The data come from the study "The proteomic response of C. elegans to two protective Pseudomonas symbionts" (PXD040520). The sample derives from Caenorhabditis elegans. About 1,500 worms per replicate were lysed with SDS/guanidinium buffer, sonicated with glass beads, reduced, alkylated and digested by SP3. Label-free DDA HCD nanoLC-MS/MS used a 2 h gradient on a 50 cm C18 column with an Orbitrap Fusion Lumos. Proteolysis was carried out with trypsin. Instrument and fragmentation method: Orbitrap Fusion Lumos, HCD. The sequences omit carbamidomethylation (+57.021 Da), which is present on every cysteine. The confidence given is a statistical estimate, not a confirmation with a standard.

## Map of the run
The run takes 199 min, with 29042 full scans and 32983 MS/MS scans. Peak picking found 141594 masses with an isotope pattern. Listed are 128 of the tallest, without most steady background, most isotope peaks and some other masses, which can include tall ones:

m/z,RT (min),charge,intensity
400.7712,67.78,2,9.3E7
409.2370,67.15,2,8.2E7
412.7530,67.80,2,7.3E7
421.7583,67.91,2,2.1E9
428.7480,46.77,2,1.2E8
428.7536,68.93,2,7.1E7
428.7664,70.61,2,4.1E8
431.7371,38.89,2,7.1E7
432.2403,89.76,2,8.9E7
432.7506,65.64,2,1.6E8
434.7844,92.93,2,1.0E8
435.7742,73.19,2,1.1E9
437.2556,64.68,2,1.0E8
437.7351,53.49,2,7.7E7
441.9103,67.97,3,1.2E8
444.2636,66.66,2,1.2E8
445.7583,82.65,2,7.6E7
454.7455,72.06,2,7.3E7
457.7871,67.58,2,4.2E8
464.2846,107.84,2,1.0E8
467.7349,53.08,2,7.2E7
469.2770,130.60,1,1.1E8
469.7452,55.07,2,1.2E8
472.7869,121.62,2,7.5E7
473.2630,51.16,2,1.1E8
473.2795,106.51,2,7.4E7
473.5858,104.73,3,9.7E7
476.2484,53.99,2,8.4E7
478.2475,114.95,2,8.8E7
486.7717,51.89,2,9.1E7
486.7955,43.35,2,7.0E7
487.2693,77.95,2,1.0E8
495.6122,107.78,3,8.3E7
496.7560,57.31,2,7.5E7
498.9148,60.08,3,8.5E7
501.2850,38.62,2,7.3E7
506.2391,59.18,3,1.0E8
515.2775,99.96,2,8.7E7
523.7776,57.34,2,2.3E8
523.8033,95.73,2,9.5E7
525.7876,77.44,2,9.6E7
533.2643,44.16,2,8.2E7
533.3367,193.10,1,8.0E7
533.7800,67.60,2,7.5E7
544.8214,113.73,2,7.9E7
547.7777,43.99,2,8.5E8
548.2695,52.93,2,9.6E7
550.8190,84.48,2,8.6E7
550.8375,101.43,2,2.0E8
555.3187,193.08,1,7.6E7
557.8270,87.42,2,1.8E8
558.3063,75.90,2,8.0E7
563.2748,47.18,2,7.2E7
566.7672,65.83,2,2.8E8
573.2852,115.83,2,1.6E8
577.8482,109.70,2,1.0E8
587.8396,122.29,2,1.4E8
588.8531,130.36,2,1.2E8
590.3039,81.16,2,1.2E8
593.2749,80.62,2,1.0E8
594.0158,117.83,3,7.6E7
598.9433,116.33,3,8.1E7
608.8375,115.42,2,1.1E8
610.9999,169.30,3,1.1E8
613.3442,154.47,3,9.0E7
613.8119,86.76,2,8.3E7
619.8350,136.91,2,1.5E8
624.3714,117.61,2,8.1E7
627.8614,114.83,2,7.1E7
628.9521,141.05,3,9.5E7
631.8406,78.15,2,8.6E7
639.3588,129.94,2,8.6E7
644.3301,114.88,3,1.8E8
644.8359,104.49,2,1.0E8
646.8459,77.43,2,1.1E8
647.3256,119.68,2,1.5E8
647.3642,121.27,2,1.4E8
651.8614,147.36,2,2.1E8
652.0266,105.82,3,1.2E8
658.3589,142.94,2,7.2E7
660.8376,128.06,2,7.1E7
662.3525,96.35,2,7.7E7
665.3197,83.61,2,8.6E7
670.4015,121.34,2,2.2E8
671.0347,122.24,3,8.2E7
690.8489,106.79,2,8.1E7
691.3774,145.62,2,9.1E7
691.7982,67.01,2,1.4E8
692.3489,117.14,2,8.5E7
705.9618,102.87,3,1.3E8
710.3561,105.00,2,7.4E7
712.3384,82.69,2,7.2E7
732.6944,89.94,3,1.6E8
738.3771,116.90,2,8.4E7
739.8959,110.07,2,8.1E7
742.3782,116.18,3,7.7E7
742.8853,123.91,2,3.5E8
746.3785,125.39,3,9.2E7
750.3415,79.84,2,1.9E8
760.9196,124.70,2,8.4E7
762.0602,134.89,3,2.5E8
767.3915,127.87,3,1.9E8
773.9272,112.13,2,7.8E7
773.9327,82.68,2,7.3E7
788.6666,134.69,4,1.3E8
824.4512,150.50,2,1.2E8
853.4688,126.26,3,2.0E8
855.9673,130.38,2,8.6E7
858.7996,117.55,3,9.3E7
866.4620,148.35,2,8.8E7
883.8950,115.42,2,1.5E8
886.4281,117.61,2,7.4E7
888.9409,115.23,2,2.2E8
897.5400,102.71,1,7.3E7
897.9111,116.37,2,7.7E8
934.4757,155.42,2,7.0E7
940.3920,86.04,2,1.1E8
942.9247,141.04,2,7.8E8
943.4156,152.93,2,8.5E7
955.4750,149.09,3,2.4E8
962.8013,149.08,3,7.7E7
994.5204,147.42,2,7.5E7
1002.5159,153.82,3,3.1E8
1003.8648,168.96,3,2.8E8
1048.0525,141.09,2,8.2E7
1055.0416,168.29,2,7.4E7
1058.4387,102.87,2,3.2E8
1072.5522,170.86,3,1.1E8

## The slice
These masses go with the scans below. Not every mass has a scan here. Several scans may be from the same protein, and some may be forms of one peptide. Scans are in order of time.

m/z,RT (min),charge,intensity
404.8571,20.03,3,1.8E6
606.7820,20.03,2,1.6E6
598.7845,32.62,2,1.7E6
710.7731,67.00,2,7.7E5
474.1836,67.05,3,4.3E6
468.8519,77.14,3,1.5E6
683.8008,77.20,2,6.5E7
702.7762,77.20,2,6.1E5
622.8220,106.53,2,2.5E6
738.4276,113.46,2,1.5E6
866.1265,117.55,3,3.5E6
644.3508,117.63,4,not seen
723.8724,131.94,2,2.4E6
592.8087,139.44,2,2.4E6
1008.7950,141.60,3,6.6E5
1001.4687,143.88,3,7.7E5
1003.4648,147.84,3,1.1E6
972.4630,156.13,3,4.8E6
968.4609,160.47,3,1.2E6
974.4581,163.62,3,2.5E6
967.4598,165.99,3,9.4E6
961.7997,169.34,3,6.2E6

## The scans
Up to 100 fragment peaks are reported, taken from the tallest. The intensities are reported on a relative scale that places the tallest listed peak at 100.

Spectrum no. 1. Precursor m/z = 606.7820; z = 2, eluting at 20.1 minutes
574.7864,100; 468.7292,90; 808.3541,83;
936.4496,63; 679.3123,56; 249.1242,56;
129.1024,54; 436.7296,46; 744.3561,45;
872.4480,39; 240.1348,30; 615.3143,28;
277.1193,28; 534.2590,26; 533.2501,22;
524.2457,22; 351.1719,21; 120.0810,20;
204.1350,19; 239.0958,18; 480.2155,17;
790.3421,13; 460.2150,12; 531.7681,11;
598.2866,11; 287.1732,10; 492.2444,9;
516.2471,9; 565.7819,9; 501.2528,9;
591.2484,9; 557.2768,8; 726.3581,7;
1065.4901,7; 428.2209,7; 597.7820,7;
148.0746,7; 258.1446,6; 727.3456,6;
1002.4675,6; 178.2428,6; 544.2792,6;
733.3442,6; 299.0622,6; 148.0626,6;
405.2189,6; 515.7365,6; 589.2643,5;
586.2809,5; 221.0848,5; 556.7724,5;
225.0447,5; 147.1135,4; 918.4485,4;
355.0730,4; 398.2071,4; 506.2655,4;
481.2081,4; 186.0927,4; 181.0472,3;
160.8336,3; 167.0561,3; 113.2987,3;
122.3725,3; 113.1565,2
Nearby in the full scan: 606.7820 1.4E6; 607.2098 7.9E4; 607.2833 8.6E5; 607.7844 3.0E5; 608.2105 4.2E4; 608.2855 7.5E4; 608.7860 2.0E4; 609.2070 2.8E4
Putative IDs:
1) FEKEAQEM(ox)GK (confidence 99%)
Source protein: Elongation factor 1-alpha (eef-1A.1, P53013)
Labelled peaks:
m/z 147.1135: y1+
m/z 204.1350: y2+
m/z 351.1719: y3+
m/z 480.2155: y4+
m/z 679.3123: y6+
m/z 808.3541: y7+
m/z 936.4496: y8+
m/z 468.7292: y8++
m/z 1065.4901: y9+
m/z 533.2501: y9++
m/z 277.1193: b2+
m/z 405.2189: b3+
m/z 534.2590: b4+
m/z 129.1024: y1-H2O+
m/z 287.1732: y3-CH4SO+
m/z 544.2792: y5-CH4SO+
m/z 591.2484: y5-NH3+
m/z 615.3143: y6-CH4SO+
m/z 744.3561: y7-CH4SO+
m/z 790.3421: y7-H2O+
m/z 872.4480: y8-CH4SO+
m/z 918.4485: y8-H2O+
m/z 436.7296: y8-CH4SO++
m/z 460.2150: y8-NH3++
m/z 501.2528: y9-CH4SO++
m/z 524.2457: y9-H2O++
m/z 516.2471: b4-H2O+
m/z 249.1242: a2+
m/z 506.2655: a4+
m/z 574.7864: parent-CH4SO++
m/z 597.7820: parent-H2O++
m/z 240.1348: int EK-H2O
m/z 258.1446: int EK
m/z 120.0810: imm. F

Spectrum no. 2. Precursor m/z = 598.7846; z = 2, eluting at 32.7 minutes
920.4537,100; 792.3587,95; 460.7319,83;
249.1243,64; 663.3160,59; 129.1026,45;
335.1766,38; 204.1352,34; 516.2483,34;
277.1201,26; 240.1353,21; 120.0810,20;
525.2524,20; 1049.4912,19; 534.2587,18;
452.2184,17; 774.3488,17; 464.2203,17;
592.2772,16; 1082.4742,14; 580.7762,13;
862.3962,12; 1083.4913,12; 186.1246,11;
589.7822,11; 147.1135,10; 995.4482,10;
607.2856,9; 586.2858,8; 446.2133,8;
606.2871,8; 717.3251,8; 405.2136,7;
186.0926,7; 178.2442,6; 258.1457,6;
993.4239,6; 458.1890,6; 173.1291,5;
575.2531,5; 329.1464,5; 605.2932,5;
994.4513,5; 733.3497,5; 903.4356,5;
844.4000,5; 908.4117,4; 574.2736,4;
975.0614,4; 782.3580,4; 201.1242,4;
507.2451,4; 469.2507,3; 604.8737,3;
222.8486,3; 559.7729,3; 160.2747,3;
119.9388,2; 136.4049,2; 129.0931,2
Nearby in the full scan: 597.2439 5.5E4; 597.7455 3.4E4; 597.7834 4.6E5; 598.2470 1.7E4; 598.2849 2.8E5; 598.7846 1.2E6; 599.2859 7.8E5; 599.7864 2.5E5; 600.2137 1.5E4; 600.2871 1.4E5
Compared with scan 1, this peptide measures about 15.99 Da lighter. Recurring here: scan 1's b2+, b3+, b4+, y1+ and y2+. Moved by the same mass: that scan's y3+ to 335.1766, y4+ to 464.2203, y6+ to 663.3160, y7+ to 792.3587, y8+ to 920.4537.
Putative IDs:
1) FEKEAQEMGK (confidence 99%)
Source protein: Elongation factor 1-alpha (eef-1A.1, P53013)
Labelled peaks:
m/z 147.1135: y1+
m/z 204.1352: y2+
m/z 335.1766: y3+
m/z 464.2203: y4+
m/z 592.2772: y5+
m/z 663.3160: y6+
m/z 792.3587: y7+
m/z 920.4537: y8+
m/z 460.7319: y8++
m/z 1049.4912: y9+
m/z 525.2524: y9++
m/z 277.1201: b2+
m/z 405.2136: b3+
m/z 534.2587: b4+
m/z 605.2932: b5+
m/z 733.3497: b6+
m/z 862.3962: b7+
m/z 129.1026: y1-H2O+
m/z 186.1246: y2-H2O+
m/z 446.2133: y4-H2O+
m/z 574.2736: y5-H2O+
m/z 575.2531: y5-NH3+
m/z 774.3488: y7-H2O+
m/z 903.4356: y8-NH3+
m/z 452.2184: y8-NH3++
m/z 516.2483: b4-H2O+
m/z 249.1243: a2+
m/z 589.7822: parent-H2O++
m/z 240.1353: int EK-H2O
m/z 258.1457: int EK
m/z 329.1464: int EAQ
m/z 458.1890: int EAQE
m/z 120.0810: imm. F

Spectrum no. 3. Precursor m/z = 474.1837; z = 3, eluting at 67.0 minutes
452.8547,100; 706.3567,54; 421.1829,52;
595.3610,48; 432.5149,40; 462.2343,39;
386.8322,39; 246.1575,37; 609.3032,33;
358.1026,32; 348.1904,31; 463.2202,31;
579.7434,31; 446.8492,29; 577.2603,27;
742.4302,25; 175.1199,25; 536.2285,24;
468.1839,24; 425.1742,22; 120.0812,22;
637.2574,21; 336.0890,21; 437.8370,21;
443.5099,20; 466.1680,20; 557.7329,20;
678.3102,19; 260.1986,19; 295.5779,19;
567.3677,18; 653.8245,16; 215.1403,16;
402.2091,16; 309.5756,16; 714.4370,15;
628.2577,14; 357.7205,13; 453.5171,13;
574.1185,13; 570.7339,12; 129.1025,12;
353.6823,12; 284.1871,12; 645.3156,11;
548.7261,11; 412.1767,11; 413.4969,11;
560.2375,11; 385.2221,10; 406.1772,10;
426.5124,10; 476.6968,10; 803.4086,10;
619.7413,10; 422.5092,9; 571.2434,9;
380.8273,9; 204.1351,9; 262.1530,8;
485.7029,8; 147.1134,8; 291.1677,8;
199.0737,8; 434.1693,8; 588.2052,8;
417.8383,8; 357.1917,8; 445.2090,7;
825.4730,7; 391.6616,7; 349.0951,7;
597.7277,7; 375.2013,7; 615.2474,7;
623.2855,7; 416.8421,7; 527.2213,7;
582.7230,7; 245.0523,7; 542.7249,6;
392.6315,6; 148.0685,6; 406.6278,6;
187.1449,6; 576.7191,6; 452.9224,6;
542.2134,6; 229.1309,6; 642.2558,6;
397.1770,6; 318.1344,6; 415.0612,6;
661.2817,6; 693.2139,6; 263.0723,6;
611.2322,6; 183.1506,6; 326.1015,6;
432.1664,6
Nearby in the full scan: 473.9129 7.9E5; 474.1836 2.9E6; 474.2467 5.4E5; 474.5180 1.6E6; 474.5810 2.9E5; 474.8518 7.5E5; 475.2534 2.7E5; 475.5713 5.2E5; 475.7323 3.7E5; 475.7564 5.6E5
Putative IDs:
1) M(ox)DSTEPPFSEAR with a calcium ion in place of two protons (+37.947 Da) (unlocalised) (confidence 90%)
Source protein: Elongation factor 1-alpha (eef-1A.1, P53013)
Labelled peaks:
m/z 175.1199: y1+
m/z 246.1575: y2+
m/z 375.2013: y3+
m/z 462.2343: y4+
m/z 609.3032: y5+
m/z 706.3567: y6+
m/z 353.6823: y6++
m/z 803.4086: y7+
m/z 402.2091: y7++
m/z 485.7029: y8++
m/z 536.2285: y9++
m/z 579.7434: y10++
m/z 386.8322: y10+++
m/z 637.2574: y11++
m/z 425.1742: y11+++
m/z 263.0723: b2+
m/z 229.1309: y2-NH3+
m/z 357.1917: y3-H2O+
m/z 445.2090: y4-NH3+
m/z 476.6968: y8-H2O++
m/z 527.2213: y9-H2O++
m/z 570.7339: y10-H2O++
m/z 628.2577: y11-H2O++
m/z 199.0737: b2-CH4SO+
m/z 452.8547: parent-CH4SO+++
m/z 468.1839: parent-H2O+++
m/z 120.0812: imm. F

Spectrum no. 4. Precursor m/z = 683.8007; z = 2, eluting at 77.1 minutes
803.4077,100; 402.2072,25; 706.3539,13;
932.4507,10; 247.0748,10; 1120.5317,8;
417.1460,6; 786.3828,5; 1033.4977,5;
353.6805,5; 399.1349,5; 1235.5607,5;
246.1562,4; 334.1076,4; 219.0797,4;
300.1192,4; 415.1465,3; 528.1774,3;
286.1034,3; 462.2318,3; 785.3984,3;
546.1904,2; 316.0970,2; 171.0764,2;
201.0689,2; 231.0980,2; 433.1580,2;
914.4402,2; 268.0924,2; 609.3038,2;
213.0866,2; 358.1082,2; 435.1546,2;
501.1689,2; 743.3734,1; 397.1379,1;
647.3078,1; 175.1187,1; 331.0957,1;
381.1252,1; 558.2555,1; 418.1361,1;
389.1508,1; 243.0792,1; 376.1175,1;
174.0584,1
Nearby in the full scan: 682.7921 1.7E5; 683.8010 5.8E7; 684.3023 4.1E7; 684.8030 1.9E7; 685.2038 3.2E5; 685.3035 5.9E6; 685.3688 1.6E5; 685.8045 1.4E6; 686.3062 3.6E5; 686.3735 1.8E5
Relative to scan 3, the neutral mass is about 53.94 Da lighter. Recurring here: that scan's y1+, y2+, y4+, y5+, y6+, y6++, y7+ and y7++.
Putative IDs:
1) MDSTEPPFSEAR (confidence 99%)
Source protein: Elongation factor 1-alpha (eef-1A.1, P53013)
Labelled peaks:
m/z 175.1187: y1+
m/z 246.1562: y2+
m/z 462.2318: y4+
m/z 609.3038: y5+
m/z 706.3539: y6+
m/z 353.6805: y6++
m/z 803.4077: y7+
m/z 402.2072: y7++
m/z 932.4507: y8+
m/z 1033.4977: y9+
m/z 1120.5317: y10+
m/z 1235.5607: y11+
m/z 247.0748: b2+
m/z 334.1076: b3+
m/z 435.1546: b4+
m/z 785.3984: y7-H2O+
m/z 786.3828: y7-NH3+
m/z 914.4402: y8-H2O+
m/z 316.0970: b3-H2O+
m/z 417.1460: b4-H2O+
m/z 546.1904: b5-H2O+
m/z 219.0797: a2+
m/z 213.0866: int TE-H2O
m/z 231.0980: int TE
m/z 433.1580: int DSTE
m/z 558.2555: int PPFSE

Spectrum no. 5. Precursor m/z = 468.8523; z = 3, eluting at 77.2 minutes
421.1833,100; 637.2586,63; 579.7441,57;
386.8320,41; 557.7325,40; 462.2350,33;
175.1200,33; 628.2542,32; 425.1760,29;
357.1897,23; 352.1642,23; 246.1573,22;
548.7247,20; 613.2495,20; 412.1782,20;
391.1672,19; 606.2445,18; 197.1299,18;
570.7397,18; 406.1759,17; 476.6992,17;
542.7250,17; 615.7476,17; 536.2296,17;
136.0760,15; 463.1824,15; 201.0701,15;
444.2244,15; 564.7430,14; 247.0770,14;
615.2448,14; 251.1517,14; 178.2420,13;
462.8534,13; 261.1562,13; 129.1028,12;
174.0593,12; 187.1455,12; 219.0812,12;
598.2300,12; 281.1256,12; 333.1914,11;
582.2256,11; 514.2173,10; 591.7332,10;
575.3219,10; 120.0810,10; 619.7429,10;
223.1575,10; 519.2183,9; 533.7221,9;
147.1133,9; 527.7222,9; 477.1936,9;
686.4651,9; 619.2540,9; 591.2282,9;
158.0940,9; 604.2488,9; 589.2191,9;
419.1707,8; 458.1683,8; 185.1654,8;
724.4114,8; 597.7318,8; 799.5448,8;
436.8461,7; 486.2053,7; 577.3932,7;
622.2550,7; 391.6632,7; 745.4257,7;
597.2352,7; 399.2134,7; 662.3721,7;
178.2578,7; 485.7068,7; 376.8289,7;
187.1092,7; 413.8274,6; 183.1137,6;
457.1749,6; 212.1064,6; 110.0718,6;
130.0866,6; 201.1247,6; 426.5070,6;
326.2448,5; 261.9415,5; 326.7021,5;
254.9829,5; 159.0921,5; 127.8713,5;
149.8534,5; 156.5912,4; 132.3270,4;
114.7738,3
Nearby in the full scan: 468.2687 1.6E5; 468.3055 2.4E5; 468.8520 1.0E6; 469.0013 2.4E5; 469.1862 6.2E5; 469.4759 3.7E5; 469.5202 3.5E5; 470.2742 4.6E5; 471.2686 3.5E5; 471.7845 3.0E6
Relative to scan 3, the neutral mass is about 15.99 Da lighter. Recurring here: that scan's y1+, y2+, y8++, y9++, y10++, y10+++, y11++ and y11+++. Shifted by that mass: scan 3's b2+ to 247.0770.
Putative IDs:
1) MDSTEPPFSEAR with a calcium ion in place of two protons (+37.947 Da) (unlocalised) (confidence 90%)
Source protein: Elongation factor 1-alpha (eef-1A.1, P53013)
Labelled peaks:
m/z 175.1200: y1+
m/z 246.1573: y2+
m/z 421.1833: y7++
m/z 485.7068: y8++
m/z 536.2296: y9++
m/z 579.7441: y10++
m/z 386.8320: y10+++
m/z 637.2586: y11++
m/z 425.1760: y11+++
m/z 247.0770: b2+
m/z 158.0940: y1-NH3+
m/z 412.1782: y7-H2O++
m/z 476.6992: y8-H2O++
m/z 477.1936: y8-NH3++
m/z 527.7222: y9-NH3++
m/z 570.7397: y10-H2O++
m/z 628.2542: y11-H2O++
m/z 219.0812: a2+
m/z 462.8534: parent-H2O+++
m/z 463.1824: parent-NH3+++
m/z 120.0810: imm. F
m/z 486.2053: y8++ isotope

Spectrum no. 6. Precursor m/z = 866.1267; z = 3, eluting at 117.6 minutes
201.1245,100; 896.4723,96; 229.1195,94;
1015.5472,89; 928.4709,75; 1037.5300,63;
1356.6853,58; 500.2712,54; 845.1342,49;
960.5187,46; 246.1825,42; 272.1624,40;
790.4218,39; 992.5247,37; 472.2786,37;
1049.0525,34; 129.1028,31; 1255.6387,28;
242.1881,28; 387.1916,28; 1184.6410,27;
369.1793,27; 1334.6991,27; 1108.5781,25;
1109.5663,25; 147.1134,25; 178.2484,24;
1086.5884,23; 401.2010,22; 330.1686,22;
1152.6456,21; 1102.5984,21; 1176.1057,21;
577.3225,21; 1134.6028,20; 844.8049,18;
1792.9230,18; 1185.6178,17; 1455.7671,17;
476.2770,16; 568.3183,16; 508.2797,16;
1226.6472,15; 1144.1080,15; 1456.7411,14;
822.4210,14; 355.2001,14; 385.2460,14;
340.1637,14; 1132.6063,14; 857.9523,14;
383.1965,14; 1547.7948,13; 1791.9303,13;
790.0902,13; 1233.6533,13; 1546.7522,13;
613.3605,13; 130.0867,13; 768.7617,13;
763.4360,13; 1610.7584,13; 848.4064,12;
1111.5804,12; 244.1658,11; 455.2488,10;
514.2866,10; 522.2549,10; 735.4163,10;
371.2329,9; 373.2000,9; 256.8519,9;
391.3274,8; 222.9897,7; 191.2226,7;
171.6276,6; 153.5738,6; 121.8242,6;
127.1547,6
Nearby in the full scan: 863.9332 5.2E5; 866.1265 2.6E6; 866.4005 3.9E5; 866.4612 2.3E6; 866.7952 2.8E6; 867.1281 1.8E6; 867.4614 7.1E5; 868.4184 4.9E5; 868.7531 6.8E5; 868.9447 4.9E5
Putative IDs: unidentified

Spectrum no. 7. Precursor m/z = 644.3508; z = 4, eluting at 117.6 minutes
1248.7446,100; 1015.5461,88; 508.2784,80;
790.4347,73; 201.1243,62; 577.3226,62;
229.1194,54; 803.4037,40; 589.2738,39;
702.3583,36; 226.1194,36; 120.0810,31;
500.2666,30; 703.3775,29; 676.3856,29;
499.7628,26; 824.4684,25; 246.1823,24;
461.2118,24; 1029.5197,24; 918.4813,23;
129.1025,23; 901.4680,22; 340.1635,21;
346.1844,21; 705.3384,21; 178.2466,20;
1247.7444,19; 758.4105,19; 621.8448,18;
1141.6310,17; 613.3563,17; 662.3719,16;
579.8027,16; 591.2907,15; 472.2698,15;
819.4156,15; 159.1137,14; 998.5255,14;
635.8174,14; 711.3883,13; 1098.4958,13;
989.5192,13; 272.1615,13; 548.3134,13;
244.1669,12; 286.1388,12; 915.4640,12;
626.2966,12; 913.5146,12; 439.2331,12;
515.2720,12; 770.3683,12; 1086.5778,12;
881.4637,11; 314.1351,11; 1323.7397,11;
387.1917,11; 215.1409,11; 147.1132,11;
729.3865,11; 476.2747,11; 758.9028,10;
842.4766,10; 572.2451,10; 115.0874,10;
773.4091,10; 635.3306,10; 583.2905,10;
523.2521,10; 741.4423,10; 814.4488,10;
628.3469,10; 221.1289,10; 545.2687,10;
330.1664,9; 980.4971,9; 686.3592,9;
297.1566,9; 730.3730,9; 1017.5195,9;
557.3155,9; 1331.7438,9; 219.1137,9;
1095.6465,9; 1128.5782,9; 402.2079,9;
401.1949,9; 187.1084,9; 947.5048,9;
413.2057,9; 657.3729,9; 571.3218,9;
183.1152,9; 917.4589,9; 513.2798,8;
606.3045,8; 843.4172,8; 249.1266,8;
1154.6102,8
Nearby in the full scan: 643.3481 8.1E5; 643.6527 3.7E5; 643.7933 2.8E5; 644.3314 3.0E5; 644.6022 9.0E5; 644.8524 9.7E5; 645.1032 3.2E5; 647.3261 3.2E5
Putative IDs:
1) VETGIIKPGM(ox)VVTFAPQNVTTEVK (confidence 99%)
Source protein: Elongation factor 1-alpha (eef-1A.1, P53013)
Labelled peaks:
m/z 147.1132: y1+
m/z 246.1823: y2+
m/z 476.2747: y4+
m/z 577.3226: y5+
m/z 676.3856: y6+
m/z 790.4347: y7+
m/z 918.4813: y8+
m/z 1015.5461: y9+
m/z 508.2784: y9++
m/z 1086.5778: y10+
m/z 917.4589: y17++
m/z 229.1194: b2+
m/z 330.1664: b3+
m/z 387.1917: b4+
m/z 500.2666: b5+
m/z 613.3563: b6+
m/z 741.4423: b7+
m/z 1141.6310: b11+
m/z 571.3218: b11++
m/z 129.1025: y1-H2O+
m/z 773.4091: y7-NH3+
m/z 901.4680: y8-NH3+
m/z 998.5255: y9-NH3+
m/z 499.7628: y9-NH3++
m/z 758.4105: y14-NH3++
m/z 513.2798: b10-NH3++
m/z 1323.7397: b13-H2O+
m/z 662.3719: b13-H2O++
m/z 201.1243: a2+
m/z 219.1137: int FA
m/z 226.1194: int PQ
m/z 272.1615: int TGI
m/z 297.1566: int APQ
m/z 340.1635: int PQN
m/z 439.2331: int PQNV
m/z 120.0810: imm. F

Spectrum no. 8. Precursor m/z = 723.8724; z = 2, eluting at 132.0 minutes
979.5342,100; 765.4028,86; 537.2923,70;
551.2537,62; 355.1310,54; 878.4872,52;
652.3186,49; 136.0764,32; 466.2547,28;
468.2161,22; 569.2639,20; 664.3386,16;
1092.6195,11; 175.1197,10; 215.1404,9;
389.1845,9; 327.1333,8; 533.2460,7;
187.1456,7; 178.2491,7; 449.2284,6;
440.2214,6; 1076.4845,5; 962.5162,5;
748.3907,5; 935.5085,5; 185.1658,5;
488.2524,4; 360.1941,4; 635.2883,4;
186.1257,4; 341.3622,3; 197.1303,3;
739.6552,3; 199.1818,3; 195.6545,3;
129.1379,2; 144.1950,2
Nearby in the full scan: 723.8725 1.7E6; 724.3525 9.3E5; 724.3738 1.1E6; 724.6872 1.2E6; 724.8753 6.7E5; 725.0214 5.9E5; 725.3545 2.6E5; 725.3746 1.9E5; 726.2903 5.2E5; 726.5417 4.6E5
Putative IDs:
1) (fo)-YYITIIDAPGHR (confidence 90%)
Source protein: Elongation factor 1-alpha (eef-1A.1, P53013)
Labelled peaks:
m/z 175.1197: y1+
m/z 466.2547: y4+
m/z 537.2923: y5+
m/z 652.3186: y6+
m/z 765.4028: y7+
m/z 878.4872: y8+
m/z 979.5342: y9+
m/z 1092.6195: y10+
m/z 355.1310: b2+
m/z 468.2161: b3+
m/z 569.2639: b4+
m/z 449.2284: y4-NH3+
m/z 635.2883: y6-NH3+
m/z 962.5162: y9-NH3+
m/z 551.2537: b4-H2O+
m/z 664.3386: b5-H2O+
m/z 327.1333: a2+
m/z 440.2214: a3+
m/z 187.1456: int IT-CO
m/z 197.1303: int IT-H2O
m/z 215.1404: int IT
m/z 136.0764: imm. Y

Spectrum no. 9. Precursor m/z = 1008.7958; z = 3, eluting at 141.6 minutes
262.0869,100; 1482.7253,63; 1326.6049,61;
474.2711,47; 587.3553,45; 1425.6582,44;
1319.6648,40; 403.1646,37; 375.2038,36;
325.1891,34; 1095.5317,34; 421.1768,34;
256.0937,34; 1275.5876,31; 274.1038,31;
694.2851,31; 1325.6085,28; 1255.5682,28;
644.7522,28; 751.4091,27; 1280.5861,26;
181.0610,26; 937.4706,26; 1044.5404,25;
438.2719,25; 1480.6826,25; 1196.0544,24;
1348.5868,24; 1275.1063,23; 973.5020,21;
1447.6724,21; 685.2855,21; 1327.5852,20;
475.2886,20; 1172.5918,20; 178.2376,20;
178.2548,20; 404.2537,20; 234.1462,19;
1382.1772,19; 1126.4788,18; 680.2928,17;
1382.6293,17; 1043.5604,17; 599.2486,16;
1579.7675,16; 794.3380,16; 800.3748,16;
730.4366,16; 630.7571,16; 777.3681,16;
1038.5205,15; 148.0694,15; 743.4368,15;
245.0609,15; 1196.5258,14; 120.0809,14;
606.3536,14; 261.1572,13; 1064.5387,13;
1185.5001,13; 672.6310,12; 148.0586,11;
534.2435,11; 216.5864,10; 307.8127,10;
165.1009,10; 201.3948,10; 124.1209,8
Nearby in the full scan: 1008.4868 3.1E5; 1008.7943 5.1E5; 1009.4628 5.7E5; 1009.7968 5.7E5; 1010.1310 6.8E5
Putative IDs:
1) NM(ox)ITGTSQADCAVLVVACGTGEFEAGISK with a sodium ion in place of a proton (+21.982 Da); the site is not settled (confidence 90%)
Source protein: Elongation factor 1-alpha (eef-1A.1, P53013)
Labelled peaks:
m/z 234.1462: y2+
m/z 404.2537: y4+
m/z 475.2886: y5+
m/z 751.4091: y7+
m/z 937.4706: y9+
m/z 1038.5205: y10+
m/z 1095.5317: y11+
m/z 1255.5682: y12+
m/z 1326.6049: y13+
m/z 1425.6582: y14+
m/z 1196.0544: y23++
m/z 1275.1063: y25++
m/z 1325.6085: y26++
m/z 1382.1772: y27++
m/z 262.0869: b2+
m/z 245.0609: b2-NH3+
m/z 120.0809: imm. F

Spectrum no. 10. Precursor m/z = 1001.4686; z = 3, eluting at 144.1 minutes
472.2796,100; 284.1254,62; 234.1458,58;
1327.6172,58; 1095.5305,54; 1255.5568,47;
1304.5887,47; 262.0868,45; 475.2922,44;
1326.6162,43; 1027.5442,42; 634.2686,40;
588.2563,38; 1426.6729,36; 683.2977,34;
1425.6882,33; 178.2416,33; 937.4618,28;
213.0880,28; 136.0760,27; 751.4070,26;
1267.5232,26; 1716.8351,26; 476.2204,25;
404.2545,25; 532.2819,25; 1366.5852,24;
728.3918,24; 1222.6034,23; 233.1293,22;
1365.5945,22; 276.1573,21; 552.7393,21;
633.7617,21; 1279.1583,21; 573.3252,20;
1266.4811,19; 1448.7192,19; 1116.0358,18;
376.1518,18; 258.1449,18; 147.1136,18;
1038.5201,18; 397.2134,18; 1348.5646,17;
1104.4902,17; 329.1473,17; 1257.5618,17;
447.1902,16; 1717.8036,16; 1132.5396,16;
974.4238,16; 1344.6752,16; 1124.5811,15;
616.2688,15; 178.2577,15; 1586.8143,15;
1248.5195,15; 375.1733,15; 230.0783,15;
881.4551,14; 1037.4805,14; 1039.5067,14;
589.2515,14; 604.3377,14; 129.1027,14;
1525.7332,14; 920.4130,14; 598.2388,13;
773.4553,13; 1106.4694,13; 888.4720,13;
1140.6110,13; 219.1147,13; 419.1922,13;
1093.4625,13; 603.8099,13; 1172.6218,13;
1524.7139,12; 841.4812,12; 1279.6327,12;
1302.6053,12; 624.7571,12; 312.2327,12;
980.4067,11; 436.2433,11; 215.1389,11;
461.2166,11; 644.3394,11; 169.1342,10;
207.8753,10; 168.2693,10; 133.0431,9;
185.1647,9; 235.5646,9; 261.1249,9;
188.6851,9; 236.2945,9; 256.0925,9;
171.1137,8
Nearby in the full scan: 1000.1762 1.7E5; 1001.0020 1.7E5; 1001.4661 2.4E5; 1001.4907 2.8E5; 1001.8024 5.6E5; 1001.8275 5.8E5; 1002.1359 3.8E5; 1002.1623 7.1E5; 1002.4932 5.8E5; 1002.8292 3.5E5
Against scan 9, this peptide measures about 21.98 Da lighter. Shared peaks include scan 9's y5+, y7+, y9+, y10+, y11+, y12+, y13+ and y14+.
Putative IDs:
1) NM(ox)ITGTSQADCAVLVVACGTGEFEAGISK (confidence 99%)
Source protein: Elongation factor 1-alpha (eef-1A.1, P53013)
Labelled peaks:
m/z 147.1136: y1+
m/z 234.1458: y2+
m/z 404.2545: y4+
m/z 475.2922: y5+
m/z 604.3377: y6+
m/z 751.4070: y7+
m/z 937.4618: y9+
m/z 1038.5201: y10+
m/z 1095.5305: y11+
m/z 1255.5568: y12+
m/z 1326.6162: y13+
m/z 1425.6882: y14+
m/z 1524.7139: y15+
m/z 262.0868: b2+
m/z 375.1733: b3+
m/z 476.2204: b4+
m/z 920.4130: b9+
m/z 1365.5945: b13+
m/z 129.1027: y1-H2O+
m/z 1132.5396: y22-H2O++
m/z 616.2688: b6-H2O+
m/z 1248.5195: b12-H2O+
m/z 1348.5646: b13-NH3+
m/z 258.1449: int GIS
m/z 312.2327: int VLV
m/z 133.0431: imm. C(cam)
m/z 1327.6172: y13+ isotope

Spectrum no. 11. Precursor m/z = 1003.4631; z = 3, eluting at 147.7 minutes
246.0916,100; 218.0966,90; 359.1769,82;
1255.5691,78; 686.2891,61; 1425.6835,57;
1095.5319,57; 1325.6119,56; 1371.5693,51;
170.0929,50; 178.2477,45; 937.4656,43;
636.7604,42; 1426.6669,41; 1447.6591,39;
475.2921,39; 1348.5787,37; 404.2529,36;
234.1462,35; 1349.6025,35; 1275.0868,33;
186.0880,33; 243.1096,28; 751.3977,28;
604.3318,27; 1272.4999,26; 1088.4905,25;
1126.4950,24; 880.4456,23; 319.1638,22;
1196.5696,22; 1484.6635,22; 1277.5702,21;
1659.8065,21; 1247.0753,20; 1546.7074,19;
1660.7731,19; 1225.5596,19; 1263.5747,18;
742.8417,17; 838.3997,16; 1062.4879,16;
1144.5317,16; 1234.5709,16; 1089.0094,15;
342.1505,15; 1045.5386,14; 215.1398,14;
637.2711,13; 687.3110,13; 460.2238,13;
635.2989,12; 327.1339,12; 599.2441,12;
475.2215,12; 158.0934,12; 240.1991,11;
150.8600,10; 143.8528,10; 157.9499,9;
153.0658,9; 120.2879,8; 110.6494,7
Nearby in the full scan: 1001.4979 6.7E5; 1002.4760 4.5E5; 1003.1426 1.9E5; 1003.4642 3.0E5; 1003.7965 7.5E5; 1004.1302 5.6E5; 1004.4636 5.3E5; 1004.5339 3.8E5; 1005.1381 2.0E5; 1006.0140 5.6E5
Compared with scan 9, the neutral mass is about 16.00 Da lighter. The peaks in common include that scan's y5+, y7+, y9+, y11+, y12+, y14+, y25++ and y26++. Shifted by that mass: scan 9's b2+ to 246.0916.
Putative IDs:
1) NMITGTSQADCAVLVVACGTGEFEAGISK + a sodium ion in place of a proton (+21.982 Da) (site open) (confidence 90%)
Source protein: Elongation factor 1-alpha (eef-1A.1, P53013)
Labelled peaks:
m/z 234.1462: y2+
m/z 404.2529: y4+
m/z 475.2921: y5+
m/z 604.3318: y6+
m/z 751.3977: y7+
m/z 880.4456: y8+
m/z 937.4656: y9+
m/z 1095.5319: y11+
m/z 1255.5691: y12+
m/z 1425.6835: y14+
m/z 1275.0868: y25++
m/z 1325.6119: y26++
m/z 1447.6591: y28++
m/z 246.0916: b2+
m/z 359.1769: b3+
m/z 460.2238: b4+
m/z 1272.4999: b12+
m/z 1371.5693: b13+
m/z 1484.6635: b14+
m/z 342.1505: b3-NH3+
m/z 687.3110: b7-H2O+
m/z 218.0966: a2+
m/z 215.1398: int IT

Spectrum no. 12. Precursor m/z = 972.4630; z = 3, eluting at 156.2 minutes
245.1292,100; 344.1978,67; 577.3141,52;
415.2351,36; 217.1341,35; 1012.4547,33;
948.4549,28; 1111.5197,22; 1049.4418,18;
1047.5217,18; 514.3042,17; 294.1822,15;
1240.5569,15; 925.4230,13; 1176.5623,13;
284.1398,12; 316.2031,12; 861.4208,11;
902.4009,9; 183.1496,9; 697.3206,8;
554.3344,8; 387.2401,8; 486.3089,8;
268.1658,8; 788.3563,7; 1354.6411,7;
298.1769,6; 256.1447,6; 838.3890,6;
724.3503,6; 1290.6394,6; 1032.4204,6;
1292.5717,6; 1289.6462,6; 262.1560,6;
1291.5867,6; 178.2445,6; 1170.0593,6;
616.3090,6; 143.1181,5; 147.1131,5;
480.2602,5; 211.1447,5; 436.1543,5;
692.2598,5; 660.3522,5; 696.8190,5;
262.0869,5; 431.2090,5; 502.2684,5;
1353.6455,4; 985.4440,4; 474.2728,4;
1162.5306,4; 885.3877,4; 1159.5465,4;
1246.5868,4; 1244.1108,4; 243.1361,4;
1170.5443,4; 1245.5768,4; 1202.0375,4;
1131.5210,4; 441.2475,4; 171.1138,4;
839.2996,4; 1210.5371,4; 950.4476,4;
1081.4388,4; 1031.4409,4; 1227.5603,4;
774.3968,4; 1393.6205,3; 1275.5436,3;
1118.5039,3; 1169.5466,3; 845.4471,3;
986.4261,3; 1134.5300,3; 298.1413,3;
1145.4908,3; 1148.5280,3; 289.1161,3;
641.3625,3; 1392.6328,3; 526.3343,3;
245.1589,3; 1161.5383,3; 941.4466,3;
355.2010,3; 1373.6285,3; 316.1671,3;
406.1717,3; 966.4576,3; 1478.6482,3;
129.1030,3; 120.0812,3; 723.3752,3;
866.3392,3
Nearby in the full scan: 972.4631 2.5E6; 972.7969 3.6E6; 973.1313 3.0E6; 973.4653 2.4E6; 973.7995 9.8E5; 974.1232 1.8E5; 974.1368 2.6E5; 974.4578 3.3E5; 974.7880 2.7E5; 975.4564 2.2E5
Putative IDs:
1) AVPFVPISGFNGDNM(ox)LEVSSNM(ox)PWFK (confidence 99%)
Source protein: Elongation factor 1-alpha (eef-1A.1, P53013)
Labelled peaks:
m/z 147.1131: y1+
m/z 294.1822: y2+
m/z 480.2602: y3+
m/z 577.3141: y4+
m/z 724.3503: y5+
m/z 838.3890: y6+
m/z 925.4230: y7+
m/z 1012.4547: y8+
m/z 1111.5197: y9+
m/z 1240.5569: y10+
m/z 1353.6455: y11+
m/z 171.1138: b2+
m/z 268.1658: b3+
m/z 415.2351: b4+
m/z 514.3042: b5+
m/z 129.1030: y1-H2O+
m/z 660.3522: y5-CH4SO+
m/z 774.3968: y6-CH4SO+
m/z 861.4208: y7-CH4SO+
m/z 948.4549: y8-CH4SO+
m/z 1047.5217: y9-CH4SO+
m/z 1176.5623: y10-CH4SO+
m/z 1289.6462: y11-CH4SO+
m/z 885.3877: y15-NH3++
m/z 143.1181: a2+
m/z 387.2401: a4+
m/z 486.3089: a5+
m/z 966.4576: parent-H2O+++
m/z 289.1161: int SSN
m/z 298.1769: int PIS
m/z 344.1978: int VPF
m/z 406.1717: int SGFN
m/z 431.2090: int PWF
m/z 441.2475: int PFVP
m/z 502.2684: int PISGF
m/z 554.3344: int PFVPI
m/z 616.3090: int PISGFN
m/z 641.3625: int PFVPIS
m/z 120.0812: imm. F
m/z 1290.6394: y11-CH4SO+ isotope
m/z 1354.6411: y11+ isotope

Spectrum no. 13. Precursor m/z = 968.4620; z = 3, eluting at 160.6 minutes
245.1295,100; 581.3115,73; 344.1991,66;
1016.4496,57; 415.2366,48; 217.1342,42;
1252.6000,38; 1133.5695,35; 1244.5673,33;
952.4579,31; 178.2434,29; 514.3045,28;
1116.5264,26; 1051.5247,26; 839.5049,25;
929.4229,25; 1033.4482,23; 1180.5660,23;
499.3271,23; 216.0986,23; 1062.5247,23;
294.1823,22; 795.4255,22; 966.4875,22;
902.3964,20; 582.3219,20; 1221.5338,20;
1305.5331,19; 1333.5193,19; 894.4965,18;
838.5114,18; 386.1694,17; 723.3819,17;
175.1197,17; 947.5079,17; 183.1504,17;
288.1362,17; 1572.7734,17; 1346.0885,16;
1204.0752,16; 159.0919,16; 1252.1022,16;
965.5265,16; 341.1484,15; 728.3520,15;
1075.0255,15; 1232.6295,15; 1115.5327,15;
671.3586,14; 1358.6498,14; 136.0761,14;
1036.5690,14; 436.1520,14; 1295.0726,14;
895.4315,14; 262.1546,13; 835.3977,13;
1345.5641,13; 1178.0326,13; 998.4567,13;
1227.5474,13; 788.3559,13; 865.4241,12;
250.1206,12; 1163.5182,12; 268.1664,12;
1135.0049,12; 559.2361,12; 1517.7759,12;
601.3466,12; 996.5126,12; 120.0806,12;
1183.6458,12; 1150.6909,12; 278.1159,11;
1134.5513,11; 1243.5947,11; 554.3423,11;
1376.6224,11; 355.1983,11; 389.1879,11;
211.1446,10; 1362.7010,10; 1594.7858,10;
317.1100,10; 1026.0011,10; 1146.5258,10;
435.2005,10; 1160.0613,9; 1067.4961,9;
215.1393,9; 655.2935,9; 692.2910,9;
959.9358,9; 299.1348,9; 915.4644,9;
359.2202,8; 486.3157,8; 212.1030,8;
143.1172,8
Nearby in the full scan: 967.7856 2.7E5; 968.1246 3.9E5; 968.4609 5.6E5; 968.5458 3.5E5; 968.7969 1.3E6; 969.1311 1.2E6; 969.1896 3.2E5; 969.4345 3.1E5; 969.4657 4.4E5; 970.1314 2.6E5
Putative IDs:
1) AVPFVPISGFNGDNMLEVSSNM(ox)PW(kyn)FK (confidence 40%)
Source protein: Elongation factor 1-alpha (eef-1A.1, P53013), if the peptide is right
Labelled peaks:
m/z 294.1823: y2+
m/z 581.3115: y4+
m/z 728.3520: y5+
m/z 929.4229: y7+
m/z 1016.4496: y8+
m/z 1115.5327: y9+
m/z 1244.5673: y10+
m/z 268.1664: b3+
m/z 415.2366: b4+
m/z 514.3045: b5+
m/z 865.4241: y7-CH4SO+
m/z 952.4579: y8-CH4SO+
m/z 1051.5247: y9-CH4SO+
m/z 1180.5660: y10-CH4SO+
m/z 1227.5474: y10-NH3+
m/z 143.1172: a2+
m/z 344.1991: int VPF
m/z 355.1983: int PISG
m/z 436.1520: int SSNM(ox)
m/z 120.0806: imm. F
m/z 159.0919: imm. W

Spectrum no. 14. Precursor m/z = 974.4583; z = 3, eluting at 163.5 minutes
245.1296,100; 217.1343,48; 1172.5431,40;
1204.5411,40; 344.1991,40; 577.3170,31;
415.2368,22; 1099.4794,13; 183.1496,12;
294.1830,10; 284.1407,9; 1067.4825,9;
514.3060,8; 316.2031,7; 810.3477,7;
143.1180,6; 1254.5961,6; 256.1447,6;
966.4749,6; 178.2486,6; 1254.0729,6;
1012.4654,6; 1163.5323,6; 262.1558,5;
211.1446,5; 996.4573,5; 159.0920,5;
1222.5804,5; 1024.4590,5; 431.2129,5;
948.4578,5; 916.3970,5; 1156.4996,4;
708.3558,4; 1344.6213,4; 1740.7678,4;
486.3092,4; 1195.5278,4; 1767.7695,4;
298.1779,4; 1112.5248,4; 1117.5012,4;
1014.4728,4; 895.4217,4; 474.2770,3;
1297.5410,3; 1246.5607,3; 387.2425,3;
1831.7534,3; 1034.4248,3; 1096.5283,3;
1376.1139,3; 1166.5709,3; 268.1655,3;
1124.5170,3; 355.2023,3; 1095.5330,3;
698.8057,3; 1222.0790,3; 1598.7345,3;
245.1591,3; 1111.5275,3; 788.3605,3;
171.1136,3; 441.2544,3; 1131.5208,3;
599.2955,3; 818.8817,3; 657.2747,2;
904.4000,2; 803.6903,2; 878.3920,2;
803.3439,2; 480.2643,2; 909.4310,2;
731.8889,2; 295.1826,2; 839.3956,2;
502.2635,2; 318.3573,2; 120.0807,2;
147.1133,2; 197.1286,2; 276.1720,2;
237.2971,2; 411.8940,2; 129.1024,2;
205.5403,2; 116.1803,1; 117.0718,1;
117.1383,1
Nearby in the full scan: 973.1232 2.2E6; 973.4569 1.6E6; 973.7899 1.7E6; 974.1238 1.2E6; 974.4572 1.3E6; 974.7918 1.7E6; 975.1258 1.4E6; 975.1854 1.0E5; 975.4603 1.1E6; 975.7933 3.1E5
Against scan 12, the neutral mass is about 5.99 Da heavier. Shared peaks include scan 12's b2+, b3+, b4+, b5+, y1+, y2+, y3+ and y4+. Moved by the same mass: scan 12's y10+ to 1246.5607.
Putative IDs:
1) AVPFVPISGFNGDNM(ox)LEVSSNMPWFK and a sodium ion in place of a proton (+21.982 Da), position not fixed by the fragments (confidence 90%)
Source protein: Elongation factor 1-alpha (eef-1A.1, P53013)
Labelled peaks:
m/z 147.1133: y1+
m/z 294.1830: y2+
m/z 480.2643: y3+
m/z 577.3170: y4+
m/z 708.3558: y5+
m/z 909.4310: y7+
m/z 996.4573: y8+
m/z 1095.5330: y9+
m/z 1246.5607: y10+
m/z 1099.4794: y19++
m/z 1204.5411: y21++
m/z 1254.0729: y22++
m/z 171.1136: b2+
m/z 268.1655: b3+
m/z 415.2368: b4+
m/z 514.3060: b5+
m/z 129.1024: y1-H2O+
m/z 276.1720: y2-H2O+
m/z 1172.5431: y21-CH4SO++
m/z 1195.5278: y21-H2O++
m/z 1222.0790: y22-CH4SO++
m/z 143.1180: a2+
m/z 387.2425: a4+
m/z 486.3092: a5+
m/z 298.1779: int PIS
m/z 344.1991: int VPF
m/z 431.2129: int PWF
m/z 441.2544: int PFVP
m/z 120.0807: imm. F
m/z 159.0920: imm. W
m/z 1096.5283: y9+ isotope
m/z 1222.5804: y22-CH4SO++ isotope

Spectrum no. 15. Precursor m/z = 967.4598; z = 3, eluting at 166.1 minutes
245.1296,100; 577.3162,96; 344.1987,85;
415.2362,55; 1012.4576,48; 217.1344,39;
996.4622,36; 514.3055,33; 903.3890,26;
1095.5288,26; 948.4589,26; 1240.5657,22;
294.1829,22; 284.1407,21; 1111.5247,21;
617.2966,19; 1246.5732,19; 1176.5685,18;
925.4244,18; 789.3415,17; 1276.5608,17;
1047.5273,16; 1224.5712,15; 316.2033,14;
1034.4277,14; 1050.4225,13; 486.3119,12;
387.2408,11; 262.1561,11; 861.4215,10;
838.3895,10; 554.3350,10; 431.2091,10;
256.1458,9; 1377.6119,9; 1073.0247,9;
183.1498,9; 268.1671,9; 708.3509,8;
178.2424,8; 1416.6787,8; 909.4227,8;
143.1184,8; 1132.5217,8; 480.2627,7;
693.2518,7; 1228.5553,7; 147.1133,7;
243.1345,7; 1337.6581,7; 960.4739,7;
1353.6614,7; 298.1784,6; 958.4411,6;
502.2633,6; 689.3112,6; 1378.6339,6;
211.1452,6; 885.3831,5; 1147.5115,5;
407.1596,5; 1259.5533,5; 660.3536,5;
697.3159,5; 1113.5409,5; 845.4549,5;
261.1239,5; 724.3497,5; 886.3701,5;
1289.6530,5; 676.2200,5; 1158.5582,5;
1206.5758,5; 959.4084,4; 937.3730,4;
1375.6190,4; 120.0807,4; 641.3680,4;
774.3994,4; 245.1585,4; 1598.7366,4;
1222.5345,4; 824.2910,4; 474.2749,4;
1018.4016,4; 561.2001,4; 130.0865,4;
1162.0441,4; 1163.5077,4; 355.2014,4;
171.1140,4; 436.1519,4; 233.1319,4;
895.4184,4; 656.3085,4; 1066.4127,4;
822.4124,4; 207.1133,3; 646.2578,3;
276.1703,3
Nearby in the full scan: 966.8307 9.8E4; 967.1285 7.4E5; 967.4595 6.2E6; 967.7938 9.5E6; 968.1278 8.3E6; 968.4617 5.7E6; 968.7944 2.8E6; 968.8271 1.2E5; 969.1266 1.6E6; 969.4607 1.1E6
Relative to scan 12, this peptide measures about 15.01 Da lighter. Recurring here: scan 12's b2+, b3+, b4+, b5+, y1+, y2+, y3+ and y4+.
Putative IDs:
1) AVPFVPISGFN(deam)GDNM(ox)LEVSSNMPWFK (confidence 50%)
2) AVPFVPISGFNGDN(deam)MLEVSSNM(ox)PWFK (confidence 40%)
Positional isomers that this scan does not fully resolve.
Source protein: Elongation factor 1-alpha (eef-1A.1, P53013)
Labelled peaks for the first candidate:
m/z 147.1133: y1+
m/z 294.1829: y2+
m/z 480.2627: y3+
m/z 577.3162: y4+
m/z 708.3509: y5+
m/z 822.4124: y6+
m/z 909.4227: y7+
m/z 996.4622: y8+
m/z 1095.5288: y9+
m/z 1224.5712: y10+
m/z 1337.6581: y11+
m/z 1598.7366: y13+
m/z 171.1140: b2+
m/z 268.1671: b3+
m/z 415.2362: b4+
m/z 514.3055: b5+
m/z 1416.6787: b14+
m/z 130.0865: y1-NH3+
m/z 276.1703: y2-H2O+
m/z 1206.5758: y10-H2O+
m/z 143.1184: a2+
m/z 387.2408: a4+
m/z 486.3119: a5+
m/z 298.1784: int PIS
m/z 344.1987: int VPF
m/z 355.2014: int PISG
m/z 407.1596: int SGFN(deam)
m/z 431.2091: int PWF
m/z 554.3350: int PFVPI
m/z 617.2966: int PISGFN(deam)
m/z 641.3680: int PFVPIS
m/z 120.0807: imm. F

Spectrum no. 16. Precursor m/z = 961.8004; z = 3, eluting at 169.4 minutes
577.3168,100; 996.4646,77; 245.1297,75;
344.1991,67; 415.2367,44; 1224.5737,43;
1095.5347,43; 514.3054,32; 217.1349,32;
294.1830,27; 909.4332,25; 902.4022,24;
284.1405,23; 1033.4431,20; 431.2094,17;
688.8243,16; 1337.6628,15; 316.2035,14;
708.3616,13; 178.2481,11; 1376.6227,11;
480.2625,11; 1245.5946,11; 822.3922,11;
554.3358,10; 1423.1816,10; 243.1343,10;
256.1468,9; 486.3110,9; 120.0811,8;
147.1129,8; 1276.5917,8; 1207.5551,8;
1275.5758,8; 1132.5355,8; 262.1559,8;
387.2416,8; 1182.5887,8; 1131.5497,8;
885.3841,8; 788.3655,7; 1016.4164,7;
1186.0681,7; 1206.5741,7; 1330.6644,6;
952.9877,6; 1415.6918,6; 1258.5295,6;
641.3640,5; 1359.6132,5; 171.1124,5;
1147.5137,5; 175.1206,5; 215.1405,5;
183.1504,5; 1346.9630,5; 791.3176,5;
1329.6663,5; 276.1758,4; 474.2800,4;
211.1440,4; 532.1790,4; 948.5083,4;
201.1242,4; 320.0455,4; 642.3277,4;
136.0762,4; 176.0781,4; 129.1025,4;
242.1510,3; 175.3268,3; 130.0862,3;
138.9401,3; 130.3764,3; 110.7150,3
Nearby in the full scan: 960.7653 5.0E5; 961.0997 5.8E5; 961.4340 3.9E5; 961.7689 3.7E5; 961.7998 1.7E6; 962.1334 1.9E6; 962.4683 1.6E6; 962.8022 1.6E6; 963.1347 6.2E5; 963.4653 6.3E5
Against scan 12, this peptide measures about 31.99 Da lighter. The peaks in common include that scan's b2+, b4+, b5+, y1+, y2+, y3+ and y4+.
Putative IDs:
1) AVPFVPISGFNGDNMLEVSSNMPWFK (confidence 99%)
Source protein: Elongation factor 1-alpha (eef-1A.1, P53013)
Labelled peaks:
m/z 147.1129: y1+
m/z 294.1830: y2+
m/z 480.2625: y3+
m/z 577.3168: y4+
m/z 708.3616: y5+
m/z 909.4332: y7+
m/z 996.4646: y8+
m/z 1095.5347: y9+
m/z 1224.5737: y10+
m/z 1337.6628: y11+
m/z 171.1124: b2+
m/z 415.2367: b4+
m/z 514.3054: b5+
m/z 1415.6918: b14+
m/z 129.1025: y1-H2O+
m/z 130.0862: y1-NH3+
m/z 1206.5741: y10-H2O+
m/z 1207.5551: y10-NH3+
m/z 387.2416: a4+
m/z 486.3110: a5+
m/z 183.1504: int PI-CO
m/z 201.1242: int IS
m/z 211.1440: int PI
m/z 215.1405: int LE-CO
m/z 217.1349: int PF-CO
m/z 243.1343: int LE
m/z 245.1297: int PF
m/z 256.1468: int PW-CO
m/z 284.1405: int PW
m/z 344.1991: int VPF
m/z 431.2094: int PWF
m/z 554.3358: int PFVPI
m/z 120.0811: imm. F

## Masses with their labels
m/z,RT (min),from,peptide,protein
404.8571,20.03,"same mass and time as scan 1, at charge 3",FEKEAQEM(ox)GK,eef-1A.1
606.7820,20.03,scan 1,FEKEAQEM(ox)GK,eef-1A.1
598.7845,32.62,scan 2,FEKEAQEMGK,eef-1A.1
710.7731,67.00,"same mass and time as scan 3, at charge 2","M(ox)DSTEPPFSEAR plus a calcium ion in place of two protons (+37.947 Da), site not determined",eef-1A.1
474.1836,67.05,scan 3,"M(ox)DSTEPPFSEAR and a calcium ion in place of two protons (+37.947 Da), position not fixed by the fragments",eef-1A.1
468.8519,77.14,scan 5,MDSTEPPFSEAR with a calcium ion in place of two protons (+37.947 Da) (unlocalised),eef-1A.1
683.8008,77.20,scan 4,MDSTEPPFSEAR,eef-1A.1
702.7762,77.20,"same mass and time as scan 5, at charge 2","MDSTEPPFSEAR and a calcium ion in place of two protons (+37.947 Da), position not fixed by the fragments",eef-1A.1
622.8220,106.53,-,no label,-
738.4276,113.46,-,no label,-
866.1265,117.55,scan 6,no label,-
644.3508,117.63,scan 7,VETGIIKPGM(ox)VVTFAPQNVTTEVK,eef-1A.1
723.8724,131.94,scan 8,(fo)-YYITIIDAPGHR,eef-1A.1
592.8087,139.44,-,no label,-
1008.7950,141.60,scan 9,"NM(ox)ITGTSQADCAVLVVACGTGEFEAGISK, carrying a sodium ion in place of a proton (+21.982 Da) at an undetermined site",eef-1A.1
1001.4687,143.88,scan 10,NM(ox)ITGTSQADCAVLVVACGTGEFEAGISK,eef-1A.1
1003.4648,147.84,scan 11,"NMITGTSQADCAVLVVACGTGEFEAGISK plus a sodium ion in place of a proton (+21.982 Da), site not determined",eef-1A.1
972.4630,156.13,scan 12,AVPFVPISGFNGDNM(ox)LEVSSNM(ox)PWFK,eef-1A.1
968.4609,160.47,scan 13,AVPFVPISGFNGDNMLEVSSNM(ox)PW(kyn)FK (only a guess),"eef-1A.1, if the peptide is right"
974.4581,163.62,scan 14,"AVPFVPISGFNGDNM(ox)LEVSSNMPWFK and a sodium ion in place of a proton (+21.982 Da), position not fixed by the fragments",eef-1A.1
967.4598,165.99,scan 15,AVPFVPISGFN(deam)GDNM(ox)LEVSSNMPWFK (site uncertain),eef-1A.1
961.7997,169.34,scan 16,AVPFVPISGFNGDNMLEVSSNMPWFK,eef-1A.1

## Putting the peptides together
- Scans 1, 2, 3, 4, 5, 7, 8, 9, 10, 11, 12, 14, 15 and 16: 6 peptides of Elongation factor 1-alpha (eef-1A.1, P53013). These scans cover residues 42-51, 85-96, 101-129, 155-166, 187-212 and 267-290 of its 463 residues. Scan 13 may belong here too.